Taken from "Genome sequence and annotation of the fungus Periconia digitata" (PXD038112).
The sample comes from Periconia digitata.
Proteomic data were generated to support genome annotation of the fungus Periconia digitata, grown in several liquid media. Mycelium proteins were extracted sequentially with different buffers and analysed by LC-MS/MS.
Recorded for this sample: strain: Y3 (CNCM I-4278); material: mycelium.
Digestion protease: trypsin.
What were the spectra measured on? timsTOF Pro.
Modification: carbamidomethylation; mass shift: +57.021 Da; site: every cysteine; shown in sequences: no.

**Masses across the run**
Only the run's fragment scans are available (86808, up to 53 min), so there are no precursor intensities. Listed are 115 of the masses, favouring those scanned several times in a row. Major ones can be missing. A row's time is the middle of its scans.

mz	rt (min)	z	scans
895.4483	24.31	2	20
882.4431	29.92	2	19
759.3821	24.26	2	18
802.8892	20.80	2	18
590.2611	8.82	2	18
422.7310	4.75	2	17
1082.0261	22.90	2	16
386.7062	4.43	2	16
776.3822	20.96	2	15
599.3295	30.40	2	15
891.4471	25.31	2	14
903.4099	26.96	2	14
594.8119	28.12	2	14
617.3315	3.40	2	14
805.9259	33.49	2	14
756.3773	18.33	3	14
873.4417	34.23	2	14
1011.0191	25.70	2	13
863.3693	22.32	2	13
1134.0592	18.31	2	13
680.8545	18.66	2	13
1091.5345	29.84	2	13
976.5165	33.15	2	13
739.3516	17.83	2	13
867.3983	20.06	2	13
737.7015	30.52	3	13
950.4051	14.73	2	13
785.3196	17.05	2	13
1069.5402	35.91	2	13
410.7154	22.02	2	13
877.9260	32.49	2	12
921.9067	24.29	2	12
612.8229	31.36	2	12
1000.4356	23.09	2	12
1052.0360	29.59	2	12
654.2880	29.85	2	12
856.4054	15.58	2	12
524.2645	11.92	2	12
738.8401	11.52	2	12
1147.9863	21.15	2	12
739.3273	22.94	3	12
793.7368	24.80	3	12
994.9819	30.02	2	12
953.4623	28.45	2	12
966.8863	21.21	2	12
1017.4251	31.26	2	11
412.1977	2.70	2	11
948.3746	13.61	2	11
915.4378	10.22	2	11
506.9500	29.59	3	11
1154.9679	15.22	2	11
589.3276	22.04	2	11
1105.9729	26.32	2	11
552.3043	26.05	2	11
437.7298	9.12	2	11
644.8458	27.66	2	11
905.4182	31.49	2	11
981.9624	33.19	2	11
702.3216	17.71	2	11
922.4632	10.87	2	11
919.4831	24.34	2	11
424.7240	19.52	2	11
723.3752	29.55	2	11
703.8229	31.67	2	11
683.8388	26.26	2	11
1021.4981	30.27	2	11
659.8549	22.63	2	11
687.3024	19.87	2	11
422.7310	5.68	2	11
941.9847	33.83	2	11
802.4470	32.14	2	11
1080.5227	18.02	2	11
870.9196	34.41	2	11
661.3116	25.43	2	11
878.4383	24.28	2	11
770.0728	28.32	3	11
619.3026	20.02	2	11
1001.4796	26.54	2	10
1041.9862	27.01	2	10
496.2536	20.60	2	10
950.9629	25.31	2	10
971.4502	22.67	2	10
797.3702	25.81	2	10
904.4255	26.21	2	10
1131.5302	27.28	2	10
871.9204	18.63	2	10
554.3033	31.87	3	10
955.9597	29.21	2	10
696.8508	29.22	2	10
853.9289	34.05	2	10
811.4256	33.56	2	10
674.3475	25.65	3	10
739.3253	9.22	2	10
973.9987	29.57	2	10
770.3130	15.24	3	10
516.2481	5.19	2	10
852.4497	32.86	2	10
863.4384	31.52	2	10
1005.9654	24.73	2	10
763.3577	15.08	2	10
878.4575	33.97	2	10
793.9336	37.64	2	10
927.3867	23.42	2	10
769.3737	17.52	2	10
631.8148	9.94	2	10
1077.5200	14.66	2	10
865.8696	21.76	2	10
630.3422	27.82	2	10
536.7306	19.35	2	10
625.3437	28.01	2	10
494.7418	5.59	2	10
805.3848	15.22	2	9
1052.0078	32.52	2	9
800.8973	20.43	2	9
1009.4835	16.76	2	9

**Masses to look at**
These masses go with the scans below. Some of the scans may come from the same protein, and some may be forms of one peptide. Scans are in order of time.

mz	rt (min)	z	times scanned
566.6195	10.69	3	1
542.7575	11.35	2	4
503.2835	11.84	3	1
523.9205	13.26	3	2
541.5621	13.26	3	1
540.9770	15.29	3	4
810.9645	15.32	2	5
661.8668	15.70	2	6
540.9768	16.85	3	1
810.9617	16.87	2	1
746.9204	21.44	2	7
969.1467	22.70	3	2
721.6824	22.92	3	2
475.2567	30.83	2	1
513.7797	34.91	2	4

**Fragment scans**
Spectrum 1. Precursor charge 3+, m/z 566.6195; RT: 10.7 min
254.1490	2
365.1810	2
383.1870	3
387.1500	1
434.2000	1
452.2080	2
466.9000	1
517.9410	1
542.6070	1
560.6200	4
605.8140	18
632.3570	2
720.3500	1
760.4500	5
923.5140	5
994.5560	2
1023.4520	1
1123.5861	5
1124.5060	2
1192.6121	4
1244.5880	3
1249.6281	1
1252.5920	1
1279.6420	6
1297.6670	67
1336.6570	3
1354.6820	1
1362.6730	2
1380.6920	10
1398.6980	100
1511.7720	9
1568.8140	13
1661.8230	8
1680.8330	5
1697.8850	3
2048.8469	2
Candidates, best first:
- EGITSSEAYKEEVKK, 99%
Protein: PH domain-containing protein (PDIGIT_LOCUS1095, A0A9W4U303)
Labelled peaks:
632.36: y5
760.45: y6
923.51: y7
994.56: y8
1123.59: y9
605.81: y10++
1297.67: y11
1398.70: y12
1511.77: y13
1568.81: y14
1192.61: y10-H2O
1279.64: y11-H2O
1380.69: y12-H2O
383.19: b4-H2O
560.62: p-H2O+++

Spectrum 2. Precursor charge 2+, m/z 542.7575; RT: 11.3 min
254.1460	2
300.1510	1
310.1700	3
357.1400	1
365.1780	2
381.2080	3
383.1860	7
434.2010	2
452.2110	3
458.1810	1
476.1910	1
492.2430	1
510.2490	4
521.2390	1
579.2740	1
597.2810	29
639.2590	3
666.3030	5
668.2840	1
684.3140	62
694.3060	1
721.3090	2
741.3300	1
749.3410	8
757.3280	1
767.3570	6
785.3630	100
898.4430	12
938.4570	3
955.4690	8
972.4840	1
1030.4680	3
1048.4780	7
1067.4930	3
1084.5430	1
Relative to scan 1, this peptide measures about 613.34 Da lighter. Moved by the same mass: that scan's y7 to 310.17 (y2 here), y9 to 510.25 (y4 here), y12 to 785.36 (y7 here), y13 to 898.44 (y8 here), y14 to 955.47 (y9 here).
Candidates, best first:
- EGITSSEAYK, 99%
Protein: PH domain-containing protein (PDIGIT_LOCUS1095, A0A9W4U303)
Labelled peaks:
310.17: y2
381.21: y3
510.25: y4
597.28: y5
684.31: y6
785.36: y7
898.44: y8
955.47: y9
300.15: b3
492.24: y4-H2O
579.27: y5-H2O
666.30: y6-H2O
767.36: y7-H2O
383.19: b4-H2O
757.33: b8-H2O

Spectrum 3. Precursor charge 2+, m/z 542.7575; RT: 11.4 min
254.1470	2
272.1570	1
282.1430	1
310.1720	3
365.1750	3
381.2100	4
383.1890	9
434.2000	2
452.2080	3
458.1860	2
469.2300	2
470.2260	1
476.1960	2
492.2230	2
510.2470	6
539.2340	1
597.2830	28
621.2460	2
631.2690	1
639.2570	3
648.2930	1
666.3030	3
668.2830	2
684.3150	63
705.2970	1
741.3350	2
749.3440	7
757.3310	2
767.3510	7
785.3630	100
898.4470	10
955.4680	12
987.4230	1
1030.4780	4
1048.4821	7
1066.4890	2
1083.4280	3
The same precursor as scan 2 and at about the same time. Recurring here: that scan's y2, y3, y4, y5, y6, y7, y8 and y9.
Candidates, best first:
- EGITSSEAYK, 99%
Protein: PH domain-containing protein (PDIGIT_LOCUS1095, A0A9W4U303)
Labelled peaks:
310.17: y2
381.21: y3
510.25: y4
597.28: y5
684.32: y6
785.36: y7
898.45: y8
955.47: y9
666.30: y6-H2O
767.35: y7-H2O
469.23: y9-H2O++
282.14: b3-H2O
383.19: b4-H2O
470.23: b5-H2O
757.33: b8-H2O
272.16: a3

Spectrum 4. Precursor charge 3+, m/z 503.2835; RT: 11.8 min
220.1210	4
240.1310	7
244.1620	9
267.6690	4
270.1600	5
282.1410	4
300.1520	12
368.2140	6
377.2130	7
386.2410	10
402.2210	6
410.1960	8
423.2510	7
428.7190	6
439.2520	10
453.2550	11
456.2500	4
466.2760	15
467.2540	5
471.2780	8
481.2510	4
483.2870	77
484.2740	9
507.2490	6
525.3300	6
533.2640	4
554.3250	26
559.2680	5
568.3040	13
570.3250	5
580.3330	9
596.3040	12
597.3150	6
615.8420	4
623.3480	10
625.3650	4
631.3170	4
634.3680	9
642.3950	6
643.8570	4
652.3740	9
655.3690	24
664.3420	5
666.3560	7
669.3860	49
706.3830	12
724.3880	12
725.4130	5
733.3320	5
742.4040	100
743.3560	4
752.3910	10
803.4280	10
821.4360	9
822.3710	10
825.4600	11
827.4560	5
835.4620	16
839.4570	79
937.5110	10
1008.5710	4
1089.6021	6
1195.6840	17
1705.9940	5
Candidates, best first:
- GKPTTLAPSTAPAAPK, 90%
Protein: PH domain-containing protein (PDIGIT_LOCUS1095, A0A9W4U303)
Labelled peaks:
244.16: y2
386.24: y4
483.29: y5
554.33: y6
655.37: y7
742.40: y8
839.46: y9
484.27: y15+++
669.39: b7
597.32: b13++
724.39: y8-H2O
821.44: y9-H2O
467.25: b5-H2O
580.33: b6-H2O
835.46: b9-H2O
240.13: internal APA
282.14: internal PTT-H2O
300.15: internal PTT

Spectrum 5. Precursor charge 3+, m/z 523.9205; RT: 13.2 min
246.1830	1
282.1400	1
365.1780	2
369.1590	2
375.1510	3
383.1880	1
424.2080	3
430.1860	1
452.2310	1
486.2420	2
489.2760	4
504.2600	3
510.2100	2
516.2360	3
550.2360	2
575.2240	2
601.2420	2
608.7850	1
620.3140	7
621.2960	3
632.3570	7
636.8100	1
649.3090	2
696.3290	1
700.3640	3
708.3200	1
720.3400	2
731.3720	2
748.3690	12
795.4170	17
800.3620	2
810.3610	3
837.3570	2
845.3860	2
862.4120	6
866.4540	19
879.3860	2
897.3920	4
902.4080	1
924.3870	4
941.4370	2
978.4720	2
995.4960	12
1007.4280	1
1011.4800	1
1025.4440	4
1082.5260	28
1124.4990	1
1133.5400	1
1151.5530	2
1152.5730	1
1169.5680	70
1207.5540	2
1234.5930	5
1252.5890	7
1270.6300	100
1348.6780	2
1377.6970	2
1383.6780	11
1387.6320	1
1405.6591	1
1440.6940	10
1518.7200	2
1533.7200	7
Compared with scan 1, this peptide measures about 128.10 Da lighter. Moved by the same mass: that scan's y5 to 504.26 (y4 here), y6 to 632.36 (y5 here), y7 to 795.42 (y6 here), y8 to 866.45 (y7 here), y9 to 995.50 (y8 here).
Candidates, best first:
- EGITSSEAYKEEVK, 99%
Protein: PH domain-containing protein (PDIGIT_LOCUS1095, A0A9W4U303)
Labelled peaks:
246.18: y2
504.26: y4
632.36: y5
795.42: y6
866.45: y7
995.50: y8
1082.53: y9
1169.57: y10
1270.63: y11
424.21: y11+++
1383.68: y12
1440.69: y13
486.24: y4-H2O
978.47: y8-NH3
1151.55: y10-H2O
1252.59: y11-H2O
282.14: b3-H2O
383.19: b4-H2O
1405.66: b13-H2O
Another precursor seems to contribute: WNQMTVNR, charge 2, m/z 524.75; its peaks: y4 489.28, y5 620.31, y6 748.37, y7 862.41

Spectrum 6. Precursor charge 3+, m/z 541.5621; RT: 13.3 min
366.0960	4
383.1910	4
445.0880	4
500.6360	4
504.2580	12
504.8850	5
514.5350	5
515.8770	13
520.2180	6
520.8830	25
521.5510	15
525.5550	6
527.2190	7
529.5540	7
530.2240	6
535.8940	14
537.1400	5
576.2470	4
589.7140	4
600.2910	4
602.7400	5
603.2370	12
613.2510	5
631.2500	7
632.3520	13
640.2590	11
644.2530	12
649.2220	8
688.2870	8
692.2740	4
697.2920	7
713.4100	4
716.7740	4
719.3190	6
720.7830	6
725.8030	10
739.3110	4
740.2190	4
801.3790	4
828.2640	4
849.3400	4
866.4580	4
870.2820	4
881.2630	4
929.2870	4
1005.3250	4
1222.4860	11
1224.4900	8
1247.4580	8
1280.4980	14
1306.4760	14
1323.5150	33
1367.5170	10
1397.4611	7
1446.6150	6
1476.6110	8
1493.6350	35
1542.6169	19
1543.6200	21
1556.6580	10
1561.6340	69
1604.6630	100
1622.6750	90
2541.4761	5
Relative to scan 5, the neutral mass is about 52.92 Da heavier. Recurring here: that scan's y4, y5 and y7. Shifted by that mass: scan 5's y10 to 1222.49, y13 to 1493.64.
Candidates, best first:
- EGITSSEAYKEEVK, carrying an iron(III) ion in place of three protons (+52.911 Da) at an undetermined site, 90%
Protein: PH domain-containing protein (PDIGIT_LOCUS1095, A0A9W4U303)
Labelled peaks:
504.26: y4
632.35: y5
866.46: y7
1222.49: y10
1323.52: y11
1493.64: y13
828.26: b8
602.74: y10-H2O++
603.24: y10-NH3++
1306.48: y11-NH3
1476.61: y13-NH3
383.19: b4-H2O
535.89: p-NH3+++
1622.68: p

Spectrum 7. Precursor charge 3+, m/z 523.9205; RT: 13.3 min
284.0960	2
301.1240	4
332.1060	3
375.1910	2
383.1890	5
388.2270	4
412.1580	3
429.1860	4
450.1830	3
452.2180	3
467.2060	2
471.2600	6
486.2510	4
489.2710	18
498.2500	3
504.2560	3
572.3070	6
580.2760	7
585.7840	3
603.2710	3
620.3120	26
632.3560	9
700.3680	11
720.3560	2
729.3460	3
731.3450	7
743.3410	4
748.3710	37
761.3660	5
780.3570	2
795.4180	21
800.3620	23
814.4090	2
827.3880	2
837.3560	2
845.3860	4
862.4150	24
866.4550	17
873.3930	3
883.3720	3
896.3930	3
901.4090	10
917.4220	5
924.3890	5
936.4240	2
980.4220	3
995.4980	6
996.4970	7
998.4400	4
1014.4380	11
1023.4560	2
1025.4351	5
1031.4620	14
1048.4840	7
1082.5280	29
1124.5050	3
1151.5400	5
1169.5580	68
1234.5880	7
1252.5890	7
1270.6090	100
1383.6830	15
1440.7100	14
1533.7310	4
Same precursor as scan 5 and at about the same time. The peaks in common include scan 5's y6, y7, y8, y9, y10, y11, y12 and y13.
Candidates, best first:
- EGITSSEAYKEEVK, 99%
Protein: PH domain-containing protein (PDIGIT_LOCUS1095, A0A9W4U303)
Labelled peaks:
632.36: y5
795.42: y6
866.46: y7
995.50: y8
498.25: y8++
1082.53: y9
1169.56: y10
1270.61: y11
1383.68: y12
1440.71: y13
486.25: y4-H2O
1151.54: y10-H2O
1252.59: y11-H2O
383.19: b4-H2O
1048.48: b10-H2O
996.50: y8 M+1
Another precursor seems to contribute: WNQMTVNR, charge 2, m/z 524.75; its peaks: y3 388.23, b3 429.19, y4 489.27, y5 620.31, y6 748.37, y7 862.42

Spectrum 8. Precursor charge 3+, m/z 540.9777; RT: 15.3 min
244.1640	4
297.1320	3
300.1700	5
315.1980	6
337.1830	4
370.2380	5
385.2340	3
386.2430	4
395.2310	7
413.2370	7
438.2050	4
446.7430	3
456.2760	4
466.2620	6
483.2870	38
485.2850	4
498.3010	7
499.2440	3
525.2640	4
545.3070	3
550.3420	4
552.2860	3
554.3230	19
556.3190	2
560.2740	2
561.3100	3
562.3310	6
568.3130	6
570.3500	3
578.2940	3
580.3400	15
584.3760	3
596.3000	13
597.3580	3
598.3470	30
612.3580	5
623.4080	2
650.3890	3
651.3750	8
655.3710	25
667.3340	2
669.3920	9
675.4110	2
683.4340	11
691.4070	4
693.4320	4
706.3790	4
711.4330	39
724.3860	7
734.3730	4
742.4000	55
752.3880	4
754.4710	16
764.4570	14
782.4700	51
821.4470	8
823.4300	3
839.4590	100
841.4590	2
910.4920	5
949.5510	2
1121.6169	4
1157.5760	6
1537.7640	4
Compared with scan 4, this peptide measures about 113.08 Da heavier. Shared peaks include that scan's y2, y4, y5, y6, y7, y8 and y9. Moved by the same mass: that scan's b7 to 782.47 (b8 here).
Candidates, best first:
- LGKPTTLAPSTAPAAPK, 99%
Protein: PH domain-containing protein (PDIGIT_LOCUS1095, A0A9W4U303)
Labelled peaks:
244.16: y2
315.20: y3
386.24: y4
483.29: y5
554.32: y6
655.37: y7
742.40: y8
839.46: y9
910.49: y10
598.35: b6
711.43: b7
782.47: b8
466.26: y5-NH3
724.39: y8-H2O
821.45: y9-H2O
446.74: y10-H2O++
580.34: b6-H2O
693.43: b7-H2O
764.46: b8-H2O
1121.62: b12-NH3
561.31: b12-NH3++
683.43: a7
754.47: a8
337.18: internal PAAP
413.24: internal PTTL
525.26: internal PSTAPA

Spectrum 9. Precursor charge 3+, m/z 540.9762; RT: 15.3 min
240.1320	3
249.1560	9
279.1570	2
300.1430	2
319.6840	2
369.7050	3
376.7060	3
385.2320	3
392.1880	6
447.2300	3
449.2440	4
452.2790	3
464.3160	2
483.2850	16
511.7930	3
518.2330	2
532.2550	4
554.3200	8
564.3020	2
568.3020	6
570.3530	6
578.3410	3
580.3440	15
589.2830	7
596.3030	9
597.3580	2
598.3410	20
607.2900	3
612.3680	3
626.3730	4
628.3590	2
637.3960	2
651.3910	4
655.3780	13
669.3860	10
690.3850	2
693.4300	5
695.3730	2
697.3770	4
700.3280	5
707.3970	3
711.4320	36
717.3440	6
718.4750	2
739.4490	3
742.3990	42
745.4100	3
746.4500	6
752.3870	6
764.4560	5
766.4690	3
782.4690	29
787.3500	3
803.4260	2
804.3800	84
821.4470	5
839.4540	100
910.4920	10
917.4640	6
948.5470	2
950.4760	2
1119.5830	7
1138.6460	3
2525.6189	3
Same precursor as scan 8 and at about the same time. Recurring here: scan 8's b7, b8, y5, y6, y7, y8, y9 and y10.
Candidates, best first:
- LGKPTTLAPSTAPAAPK, 90%
Protein: PH domain-containing protein (PDIGIT_LOCUS1095, A0A9W4U303)
Labelled peaks:
483.29: y5
554.32: y6
655.38: y7
742.40: y8
839.45: y9
910.49: y10
249.16: b5++
598.34: b6
711.43: b7
782.47: b8
1138.65: b12
319.68: y7-NH3++
821.45: y9-H2O
447.23: y10-NH3++
745.41: y16-H2O++
580.34: b6-H2O
693.43: b7-H2O
764.46: b8-H2O
948.55: b10-H2O
570.35: a6
240.13: internal APA

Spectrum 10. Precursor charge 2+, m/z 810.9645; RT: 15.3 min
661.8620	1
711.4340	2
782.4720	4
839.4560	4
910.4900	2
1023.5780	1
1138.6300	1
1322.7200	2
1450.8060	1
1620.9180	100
The same neutral mass as scan 8, at another charge and at about the same time. The peaks in common include scan 8's b7, b8, y9 and y10.
Candidates, best first:
- LGKPTTLAPSTAPAAPK, 90%
Protein: PH domain-containing protein (PDIGIT_LOCUS1095, A0A9W4U303)
Labelled peaks:
839.46: y9
910.49: y10
1023.58: y11
1322.72: y14
661.86: y14++
1450.81: y15
711.43: b7
782.47: b8
1138.63: b12
1620.92: p

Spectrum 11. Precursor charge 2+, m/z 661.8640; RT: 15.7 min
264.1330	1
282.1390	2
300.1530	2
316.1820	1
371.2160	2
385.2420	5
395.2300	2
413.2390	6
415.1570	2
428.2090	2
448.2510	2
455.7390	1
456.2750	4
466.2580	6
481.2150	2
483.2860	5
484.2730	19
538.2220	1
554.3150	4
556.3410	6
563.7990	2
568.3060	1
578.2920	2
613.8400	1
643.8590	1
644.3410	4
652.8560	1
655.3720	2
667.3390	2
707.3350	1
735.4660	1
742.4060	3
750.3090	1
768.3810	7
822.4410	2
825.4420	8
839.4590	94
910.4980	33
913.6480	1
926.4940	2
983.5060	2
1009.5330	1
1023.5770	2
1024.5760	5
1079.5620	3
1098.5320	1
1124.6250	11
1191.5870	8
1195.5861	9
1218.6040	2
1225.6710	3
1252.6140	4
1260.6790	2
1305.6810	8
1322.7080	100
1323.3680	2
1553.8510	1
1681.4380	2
Against scan 4, the neutral mass is about 185.12 Da lighter. Shared peaks include that scan's y5, y7, y8 and y9. Shifted by that mass: scan 4's b7 to 484.27 (b5 here).
Candidates, best first:
- PTTLAPSTAPAAPK, 99%
Protein: PH domain-containing protein (PDIGIT_LOCUS1095, A0A9W4U303)
Labelled peaks:
483.29: y5
655.37: y7
742.41: y8
839.46: y9
910.50: y10
1023.58: y11
1124.63: y12
1225.67: y13
300.15: b3
413.24: b4
484.27: b5
1079.56: b12
282.14: b3-H2O
395.23: b4-H2O
466.26: b5-H2O
822.44: b9-H2O
385.24: a4
652.86: p-H2O++
316.18: internal TTL

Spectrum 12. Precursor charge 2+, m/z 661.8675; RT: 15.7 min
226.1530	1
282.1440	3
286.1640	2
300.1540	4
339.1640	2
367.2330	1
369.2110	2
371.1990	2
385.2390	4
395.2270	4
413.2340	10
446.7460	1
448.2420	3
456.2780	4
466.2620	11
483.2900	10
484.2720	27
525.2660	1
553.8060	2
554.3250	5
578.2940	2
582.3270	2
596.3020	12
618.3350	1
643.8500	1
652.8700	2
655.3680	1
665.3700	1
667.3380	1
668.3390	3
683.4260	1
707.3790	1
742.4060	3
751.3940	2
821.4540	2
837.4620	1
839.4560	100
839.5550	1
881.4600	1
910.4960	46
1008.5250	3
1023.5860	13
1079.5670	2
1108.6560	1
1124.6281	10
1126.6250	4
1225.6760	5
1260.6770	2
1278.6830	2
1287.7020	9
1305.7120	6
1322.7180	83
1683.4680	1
Same precursor as scan 11 and at about the same time. The peaks in common include that scan's y5, y7, y8, y9, y10, y11, y12 and y13.
Candidates, best first:
- PTTLAPSTAPAAPK, 99%
Protein: PH domain-containing protein (PDIGIT_LOCUS1095, A0A9W4U303)
Labelled peaks:
483.29: y5
554.33: y6
655.37: y7
742.41: y8
839.46: y9
910.50: y10
1023.59: y11
1124.63: y12
1225.68: y13
300.15: b3
413.23: b4
484.27: b5
1008.53: b11
1079.57: b12
226.15: y2-H2O
369.21: y4-NH3
821.45: y9-H2O
446.75: y10-H2O++
553.81: y12-H2O++
282.14: b3-H2O
395.23: b4-H2O
466.26: b5-H2O
751.39: b8-H2O
456.28: a5
652.87: p-H2O++
1322.72: p
525.27: internal PSTAPA

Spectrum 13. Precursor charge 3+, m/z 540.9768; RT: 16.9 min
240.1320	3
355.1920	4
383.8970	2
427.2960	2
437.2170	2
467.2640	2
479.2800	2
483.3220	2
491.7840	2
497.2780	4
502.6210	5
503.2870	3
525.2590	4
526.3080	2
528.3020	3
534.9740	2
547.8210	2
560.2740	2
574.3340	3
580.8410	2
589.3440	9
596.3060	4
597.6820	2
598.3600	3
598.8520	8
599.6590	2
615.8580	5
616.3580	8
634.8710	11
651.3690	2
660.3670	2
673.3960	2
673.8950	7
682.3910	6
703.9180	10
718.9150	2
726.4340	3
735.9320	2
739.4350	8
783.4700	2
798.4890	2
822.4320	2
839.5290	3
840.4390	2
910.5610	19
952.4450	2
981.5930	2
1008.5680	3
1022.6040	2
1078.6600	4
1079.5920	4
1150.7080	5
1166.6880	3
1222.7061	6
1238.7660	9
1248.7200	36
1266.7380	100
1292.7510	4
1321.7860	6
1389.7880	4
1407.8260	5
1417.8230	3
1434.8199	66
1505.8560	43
Candidates, best first:
- KLGKPTTLAPSTAPAAP, 99%
Protein: PH domain-containing protein (PDIGIT_LOCUS1095, A0A9W4U303)
Labelled peaks:
355.19: y4
427.30: b4
726.43: b7
839.53: b8
910.56: b9
547.82: b11++
598.36: b12++
1266.74: b13
682.39: b14++
1434.82: b15
1505.86: b16
240.13: y3-H2O
596.31: y7-H2O
1079.59: y12-H2O
589.34: b12-H2O++
1248.72: b13-H2O
673.40: b14-H2O++
673.90: b14-NH3++
1417.82: b15-NH3
534.97: p-H2O+++
525.26: internal PSTAPA

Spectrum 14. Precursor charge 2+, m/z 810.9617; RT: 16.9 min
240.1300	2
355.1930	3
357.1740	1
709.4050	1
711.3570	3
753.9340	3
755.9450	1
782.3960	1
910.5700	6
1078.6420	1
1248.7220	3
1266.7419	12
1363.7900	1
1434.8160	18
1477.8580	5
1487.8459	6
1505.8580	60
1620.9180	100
The same neutral mass as scan 13, at another charge and at about the same time. The peaks in common include that scan's b9, b13, b15, b16 and y4.
Candidates, best first:
- KLGKPTTLAPSTAPAAP, 90%
Protein: PH domain-containing protein (PDIGIT_LOCUS1095, A0A9W4U303)
Labelled peaks:
355.19: y4
711.36: y8
782.40: y9
910.57: b9
1266.74: b13
1363.79: b14
1434.82: b15
1505.86: b16
240.13: y3-H2O
1248.72: b13-H2O
709.41: b15-NH3++
1487.85: b16-H2O
1477.86: a16
1620.92: p
357.17: internal APST

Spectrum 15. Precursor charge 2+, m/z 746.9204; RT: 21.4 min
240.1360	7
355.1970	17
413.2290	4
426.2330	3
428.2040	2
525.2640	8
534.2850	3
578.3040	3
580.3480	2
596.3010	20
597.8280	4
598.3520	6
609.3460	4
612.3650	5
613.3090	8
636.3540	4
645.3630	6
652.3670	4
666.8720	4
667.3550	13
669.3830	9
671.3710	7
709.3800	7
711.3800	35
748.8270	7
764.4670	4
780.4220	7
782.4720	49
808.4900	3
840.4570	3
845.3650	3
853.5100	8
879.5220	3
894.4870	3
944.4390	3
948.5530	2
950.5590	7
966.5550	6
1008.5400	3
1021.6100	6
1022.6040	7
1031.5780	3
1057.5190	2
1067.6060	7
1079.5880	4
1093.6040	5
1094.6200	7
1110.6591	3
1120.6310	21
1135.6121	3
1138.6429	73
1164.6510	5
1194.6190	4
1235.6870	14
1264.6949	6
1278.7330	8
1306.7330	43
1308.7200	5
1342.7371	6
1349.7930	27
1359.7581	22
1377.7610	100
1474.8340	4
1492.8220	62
Relative to scan 9, the neutral mass is about 128.08 Da lighter. The peaks in common include scan 9's b6, b8 and b12. Moved by the same mass: scan 9's y5 to 355.20 (y4 here), y6 to 426.23 (y5 here).
Candidates, best first:
- LGKPTTLAPSTAPAAP, 98%
Protein: PH domain-containing protein (PDIGIT_LOCUS1095, A0A9W4U303)
Labelled peaks:
355.20: y4
426.23: y5
1194.62: y13
598.35: b6
782.47: b8
879.52: b9
966.56: b10
1067.61: b11
1138.64: b12
1235.69: b13
1306.73: b14
1377.76: b15
596.30: y7-H2O
580.35: b6-H2O
764.47: b8-H2O
948.55: b10-H2O
1120.63: b12-H2O
609.35: b13-H2O++
645.36: b14-NH3++
1359.76: b15-H2O
1278.73: a14
1492.82: p
525.26: internal PSTAPA

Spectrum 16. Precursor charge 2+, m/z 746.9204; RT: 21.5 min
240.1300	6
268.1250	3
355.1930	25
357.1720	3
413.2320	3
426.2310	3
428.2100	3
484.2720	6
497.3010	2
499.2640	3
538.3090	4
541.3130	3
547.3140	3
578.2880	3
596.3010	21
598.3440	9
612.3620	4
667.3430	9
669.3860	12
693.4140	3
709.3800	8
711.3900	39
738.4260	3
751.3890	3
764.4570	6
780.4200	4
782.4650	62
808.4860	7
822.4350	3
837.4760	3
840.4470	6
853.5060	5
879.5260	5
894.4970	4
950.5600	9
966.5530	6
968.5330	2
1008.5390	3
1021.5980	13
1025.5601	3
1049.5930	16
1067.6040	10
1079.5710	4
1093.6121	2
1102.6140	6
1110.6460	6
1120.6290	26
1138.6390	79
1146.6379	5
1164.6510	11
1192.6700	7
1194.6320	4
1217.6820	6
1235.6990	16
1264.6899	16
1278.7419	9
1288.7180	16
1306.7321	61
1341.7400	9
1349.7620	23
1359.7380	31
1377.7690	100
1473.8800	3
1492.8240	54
Same precursor as scan 15 and at about the same time. Shared peaks include scan 15's b11, b12, b13, b14, b15, y4, y5 and y13.
Candidates, best first:
- LGKPTTLAPSTAPAAP, 99%
Protein: PH domain-containing protein (PDIGIT_LOCUS1095, A0A9W4U303)
Labelled peaks:
355.19: y4
426.23: y5
1194.63: y13
497.30: b5
598.34: b6
782.47: b8
879.53: b9
966.55: b10
1067.60: b11
1138.64: b12
1235.70: b13
1306.73: b14
1377.77: b15
596.30: y7-H2O
1079.57: y12-H2O
693.41: b7-H2O
764.46: b8-H2O
1049.59: b11-H2O
1120.63: b12-H2O
1217.68: b13-H2O
1288.72: b14-H2O
1359.74: b15-H2O
1110.65: a12
1349.76: a15
1492.82: p
357.17: internal APST
484.27: internal PTTLA

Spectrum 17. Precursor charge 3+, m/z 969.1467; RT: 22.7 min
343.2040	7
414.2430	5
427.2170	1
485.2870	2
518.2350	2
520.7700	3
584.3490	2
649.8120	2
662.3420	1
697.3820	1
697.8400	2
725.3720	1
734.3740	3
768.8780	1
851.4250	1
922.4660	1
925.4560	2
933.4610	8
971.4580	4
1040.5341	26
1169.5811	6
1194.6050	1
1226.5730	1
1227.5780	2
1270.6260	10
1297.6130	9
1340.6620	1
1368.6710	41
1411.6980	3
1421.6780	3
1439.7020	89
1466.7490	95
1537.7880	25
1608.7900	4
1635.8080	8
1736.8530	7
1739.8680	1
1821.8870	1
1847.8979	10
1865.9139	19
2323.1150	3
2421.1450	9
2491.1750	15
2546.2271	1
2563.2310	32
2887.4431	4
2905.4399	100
Candidates, best first:
- STEVTPKPAEGEAAAPVTEPTEEVAAPAR, 99%
Protein: PH domain-containing protein (PDIGIT_LOCUS1095, A0A9W4U303)
Labelled peaks:
343.20: y3
414.24: y4
485.29: y5
584.35: y6
1169.58: y11
1270.63: y12
1466.75: y14
1537.79: y15
1194.61: y24++
1040.53: b10
520.77: b10++
1226.57: b12
1297.61: b13
1368.67: b14
1439.70: b15
768.88: b16++
1635.81: b17
1736.85: b18
1865.91: b19
933.46: b19++
2421.15: b24
2563.23: b26
925.46: y9-H2O
725.37: b7-H2O
1421.68: b15-H2O
1847.90: b19-H2O
2546.23: b26-NH3
1340.66: a14
1411.70: a15
2905.44: p
427.22: internal EVTP

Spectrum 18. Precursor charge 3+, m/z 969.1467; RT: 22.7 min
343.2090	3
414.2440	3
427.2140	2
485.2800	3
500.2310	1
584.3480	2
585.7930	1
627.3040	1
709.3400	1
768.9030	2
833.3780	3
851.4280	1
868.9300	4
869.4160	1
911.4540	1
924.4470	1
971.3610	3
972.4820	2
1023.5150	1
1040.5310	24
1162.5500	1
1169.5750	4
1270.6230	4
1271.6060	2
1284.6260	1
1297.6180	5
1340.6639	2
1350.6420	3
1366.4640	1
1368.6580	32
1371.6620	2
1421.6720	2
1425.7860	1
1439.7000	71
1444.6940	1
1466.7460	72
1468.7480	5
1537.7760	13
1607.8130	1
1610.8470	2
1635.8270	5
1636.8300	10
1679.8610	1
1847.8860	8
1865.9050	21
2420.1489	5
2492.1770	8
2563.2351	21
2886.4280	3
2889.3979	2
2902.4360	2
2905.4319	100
Same precursor as scan 17 and at about the same time. Shared peaks include that scan's y3, y4, y5, y6, y11, y12, y14 and y15.
Candidates, best first:
- STEVTPKPAEGEAAAPVTEPTEEVAAPAR, 90%
Protein: PH domain-containing protein (PDIGIT_LOCUS1095, A0A9W4U303)
Labelled peaks:
343.21: y3
414.24: y4
485.28: y5
584.35: y6
1169.58: y11
1270.62: y12
1466.75: y14
1537.78: y15
1679.86: y17
1040.53: b10
1297.62: b13
1368.66: b14
1439.70: b15
1635.83: b17
868.93: b18++
1865.91: b19
2492.18: b25
2563.24: b26
627.30: y12-NH3++
500.23: b5-H2O
1350.64: b14-H2O
1421.67: b15-H2O
1847.89: b19-H2O
924.45: b19-H2O++
1340.66: a14
1607.81: a17
2905.43: p
427.21: internal EVTP
1636.83: b17 M+1

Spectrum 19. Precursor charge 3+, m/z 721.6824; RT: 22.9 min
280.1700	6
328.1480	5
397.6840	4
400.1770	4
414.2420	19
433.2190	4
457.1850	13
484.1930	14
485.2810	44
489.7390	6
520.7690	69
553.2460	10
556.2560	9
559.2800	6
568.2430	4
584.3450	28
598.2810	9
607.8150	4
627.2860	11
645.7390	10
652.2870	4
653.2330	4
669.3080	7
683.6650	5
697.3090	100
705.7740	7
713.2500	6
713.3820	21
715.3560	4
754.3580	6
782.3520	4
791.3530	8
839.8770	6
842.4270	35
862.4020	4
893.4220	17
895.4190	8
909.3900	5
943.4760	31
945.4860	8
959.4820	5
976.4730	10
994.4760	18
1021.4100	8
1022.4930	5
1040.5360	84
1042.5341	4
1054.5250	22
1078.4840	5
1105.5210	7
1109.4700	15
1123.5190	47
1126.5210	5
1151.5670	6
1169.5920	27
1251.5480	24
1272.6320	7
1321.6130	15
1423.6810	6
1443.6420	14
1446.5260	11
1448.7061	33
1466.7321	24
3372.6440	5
Against scan 17, the neutral mass is about 742.39 Da lighter. Shared peaks include that scan's y4, y5, y6 and y14. Shifted by that mass: that scan's b15 to 697.31 (b8 here), b17 to 893.42 (b10 here), b18 to 994.48 (b11 here), b19 to 1123.52 (b12 here).
Candidates, best first:
- PAEGEAAAPVTEPTEEVAAPAR, 90%
Protein: PH domain-containing protein (PDIGIT_LOCUS1095, A0A9W4U303)
Labelled peaks:
414.24: y4
485.28: y5
584.35: y6
713.38: y7
842.43: y8
943.48: y9
1040.54: y10
520.77: y10++
1466.73: y14
484.19: b5
697.31: b8
893.42: b10
994.48: b11
1123.52: b12
1321.61: b14
1151.57: y11-H2O
1448.71: y14-H2O
976.47: b11-H2O
1105.52: b12-H2O
328.15: internal TEP
556.26: internal PTEEV

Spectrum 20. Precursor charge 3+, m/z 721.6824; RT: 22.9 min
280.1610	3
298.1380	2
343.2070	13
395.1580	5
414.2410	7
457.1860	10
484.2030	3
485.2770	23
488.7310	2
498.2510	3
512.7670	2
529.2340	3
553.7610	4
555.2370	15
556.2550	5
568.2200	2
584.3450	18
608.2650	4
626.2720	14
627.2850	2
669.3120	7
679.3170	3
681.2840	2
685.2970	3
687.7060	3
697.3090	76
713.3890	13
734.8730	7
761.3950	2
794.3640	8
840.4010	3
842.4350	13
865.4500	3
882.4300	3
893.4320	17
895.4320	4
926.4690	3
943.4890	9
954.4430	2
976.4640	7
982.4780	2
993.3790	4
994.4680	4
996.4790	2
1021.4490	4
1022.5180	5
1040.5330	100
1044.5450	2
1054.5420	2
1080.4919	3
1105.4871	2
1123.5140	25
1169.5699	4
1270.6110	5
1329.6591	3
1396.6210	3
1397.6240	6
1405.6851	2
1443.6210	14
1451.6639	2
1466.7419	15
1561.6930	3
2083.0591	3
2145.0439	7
Same precursor as scan 19 and at about the same time. The peaks in common include scan 19's y4, y5, y6, y7, y8, y9, y10 and y14.
Candidates, best first:
- PAEGEAAAPVTEPTEEVAAPAR, 99%
Protein: PH domain-containing protein (PDIGIT_LOCUS1095, A0A9W4U303)
Labelled peaks:
343.21: y3
414.24: y4
485.28: y5
584.35: y6
713.39: y7
842.44: y8
943.49: y9
1040.53: y10
1169.57: y11
1270.61: y12
1466.74: y14
298.14: b3
484.20: b5
555.24: b6
626.27: b7
697.31: b8
794.36: b9
893.43: b10
994.47: b11
1123.51: b12
1022.52: y10-H2O
608.27: b7-H2O
976.46: b11-H2O
1561.69: b16-H2O
669.31: a8
457.19: internal EPTE
556.26: internal PTEEV

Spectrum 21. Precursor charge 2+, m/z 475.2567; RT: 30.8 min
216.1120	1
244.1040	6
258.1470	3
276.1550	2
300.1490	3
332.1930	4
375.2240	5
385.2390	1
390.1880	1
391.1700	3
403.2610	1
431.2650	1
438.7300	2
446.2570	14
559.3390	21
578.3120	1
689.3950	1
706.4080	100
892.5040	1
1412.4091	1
Candidates, best first:
- GWFIAVEK, 99%
Protein: PH domain-containing protein (PDIGIT_LOCUS1095, A0A9W4U303)
Labelled peaks:
276.16: y2
375.22: y3
446.26: y4
559.34: y5
706.41: y6
892.50: y7
244.10: b2
391.17: b3
258.15: y2-H2O
689.40: y6-NH3
216.11: a2
332.19: internal FIA
431.27: internal FIAV

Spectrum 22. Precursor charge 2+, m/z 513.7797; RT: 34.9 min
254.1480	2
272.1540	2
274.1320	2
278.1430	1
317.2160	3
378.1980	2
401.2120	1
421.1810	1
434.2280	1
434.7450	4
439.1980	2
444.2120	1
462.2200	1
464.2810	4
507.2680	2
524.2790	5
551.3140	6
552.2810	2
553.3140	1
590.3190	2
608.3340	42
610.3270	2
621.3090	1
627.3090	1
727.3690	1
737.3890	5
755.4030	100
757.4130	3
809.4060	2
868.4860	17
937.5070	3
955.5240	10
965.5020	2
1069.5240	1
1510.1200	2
Candidates, best first:
- ASIFGSFLGK, 99%
Protein: PH domain-containing protein (PDIGIT_LOCUS1095, A0A9W4U303)
Labelled peaks:
317.22: y3
464.28: y4
551.31: y5
608.33: y6
755.40: y7
868.49: y8
434.75: y8++
955.52: y9
590.32: y6-H2O
737.39: y7-H2O
937.51: y9-H2O
254.15: b3-H2O
401.21: b4-H2O

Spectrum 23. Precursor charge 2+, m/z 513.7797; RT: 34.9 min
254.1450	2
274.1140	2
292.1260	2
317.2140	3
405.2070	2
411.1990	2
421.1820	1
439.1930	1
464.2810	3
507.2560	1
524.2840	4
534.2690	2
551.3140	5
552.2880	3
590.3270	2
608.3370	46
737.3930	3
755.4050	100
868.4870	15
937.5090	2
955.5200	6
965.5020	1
The same precursor as scan 22 and at about the same time. Recurring here: scan 22's y3, y4, y5, y6, y7, y8 and y9.
Candidates, best first:
- ASIFGSFLGK, 99%
Protein: PH domain-containing protein (PDIGIT_LOCUS1095, A0A9W4U303)
Labelled peaks:
317.21: y3
464.28: y4
551.31: y5
608.34: y6
755.41: y7
868.49: y8
955.52: y9
590.33: y6-H2O
737.39: y7-H2O
937.51: y9-H2O
254.15: b3-H2O
292.13: internal FGS
439.19: internal FGSF

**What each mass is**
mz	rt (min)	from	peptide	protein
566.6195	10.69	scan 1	EGITSSEAYKEEVKK	PH domain-containing protein (A0A9W4U303)
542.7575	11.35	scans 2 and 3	EGITSSEAYK	PH domain-containing protein (A0A9W4U303)
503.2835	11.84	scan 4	GKPTTLAPSTAPAAPK	PH domain-containing protein (A0A9W4U303)
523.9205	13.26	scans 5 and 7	EGITSSEAYKEEVK	PH domain-containing protein (A0A9W4U303)
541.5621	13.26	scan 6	EGITSSEAYKEEVK and an iron(III) ion in place of three protons (+52.911 Da), position not fixed by the fragments	PH domain-containing protein (A0A9W4U303)
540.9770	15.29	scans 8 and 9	LGKPTTLAPSTAPAAPK	PH domain-containing protein (A0A9W4U303)
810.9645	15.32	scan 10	LGKPTTLAPSTAPAAPK	PH domain-containing protein (A0A9W4U303)
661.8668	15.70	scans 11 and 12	PTTLAPSTAPAAPK	PH domain-containing protein (A0A9W4U303)
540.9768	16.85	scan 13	KLGKPTTLAPSTAPAAP	PH domain-containing protein (A0A9W4U303)
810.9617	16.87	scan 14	KLGKPTTLAPSTAPAAP	PH domain-containing protein (A0A9W4U303)
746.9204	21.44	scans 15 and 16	LGKPTTLAPSTAPAAP	PH domain-containing protein (A0A9W4U303)
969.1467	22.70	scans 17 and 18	STEVTPKPAEGEAAAPVTEPTEEVAAPAR	PH domain-containing protein (A0A9W4U303)
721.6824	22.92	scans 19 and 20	PAEGEAAAPVTEPTEEVAAPAR	PH domain-containing protein (A0A9W4U303)
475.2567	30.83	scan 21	GWFIAVEK	PH domain-containing protein (A0A9W4U303)
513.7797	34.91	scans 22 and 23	ASIFGSFLGK	PH domain-containing protein (A0A9W4U303)

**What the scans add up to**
- Scans 1, 2, 3, 4, 5, 6, 7, 8, 9, 10, 11, 12, 13, 14, 15, 16, 17, 18, 19, 20, 21, 22 and 23: 12 peptides of PH domain-containing protein (PDIGIT_LOCUS1095, A0A9W4U303). These scans cover residues 193-200, 210-241, 243-271 and 302-311 of its 684 residues.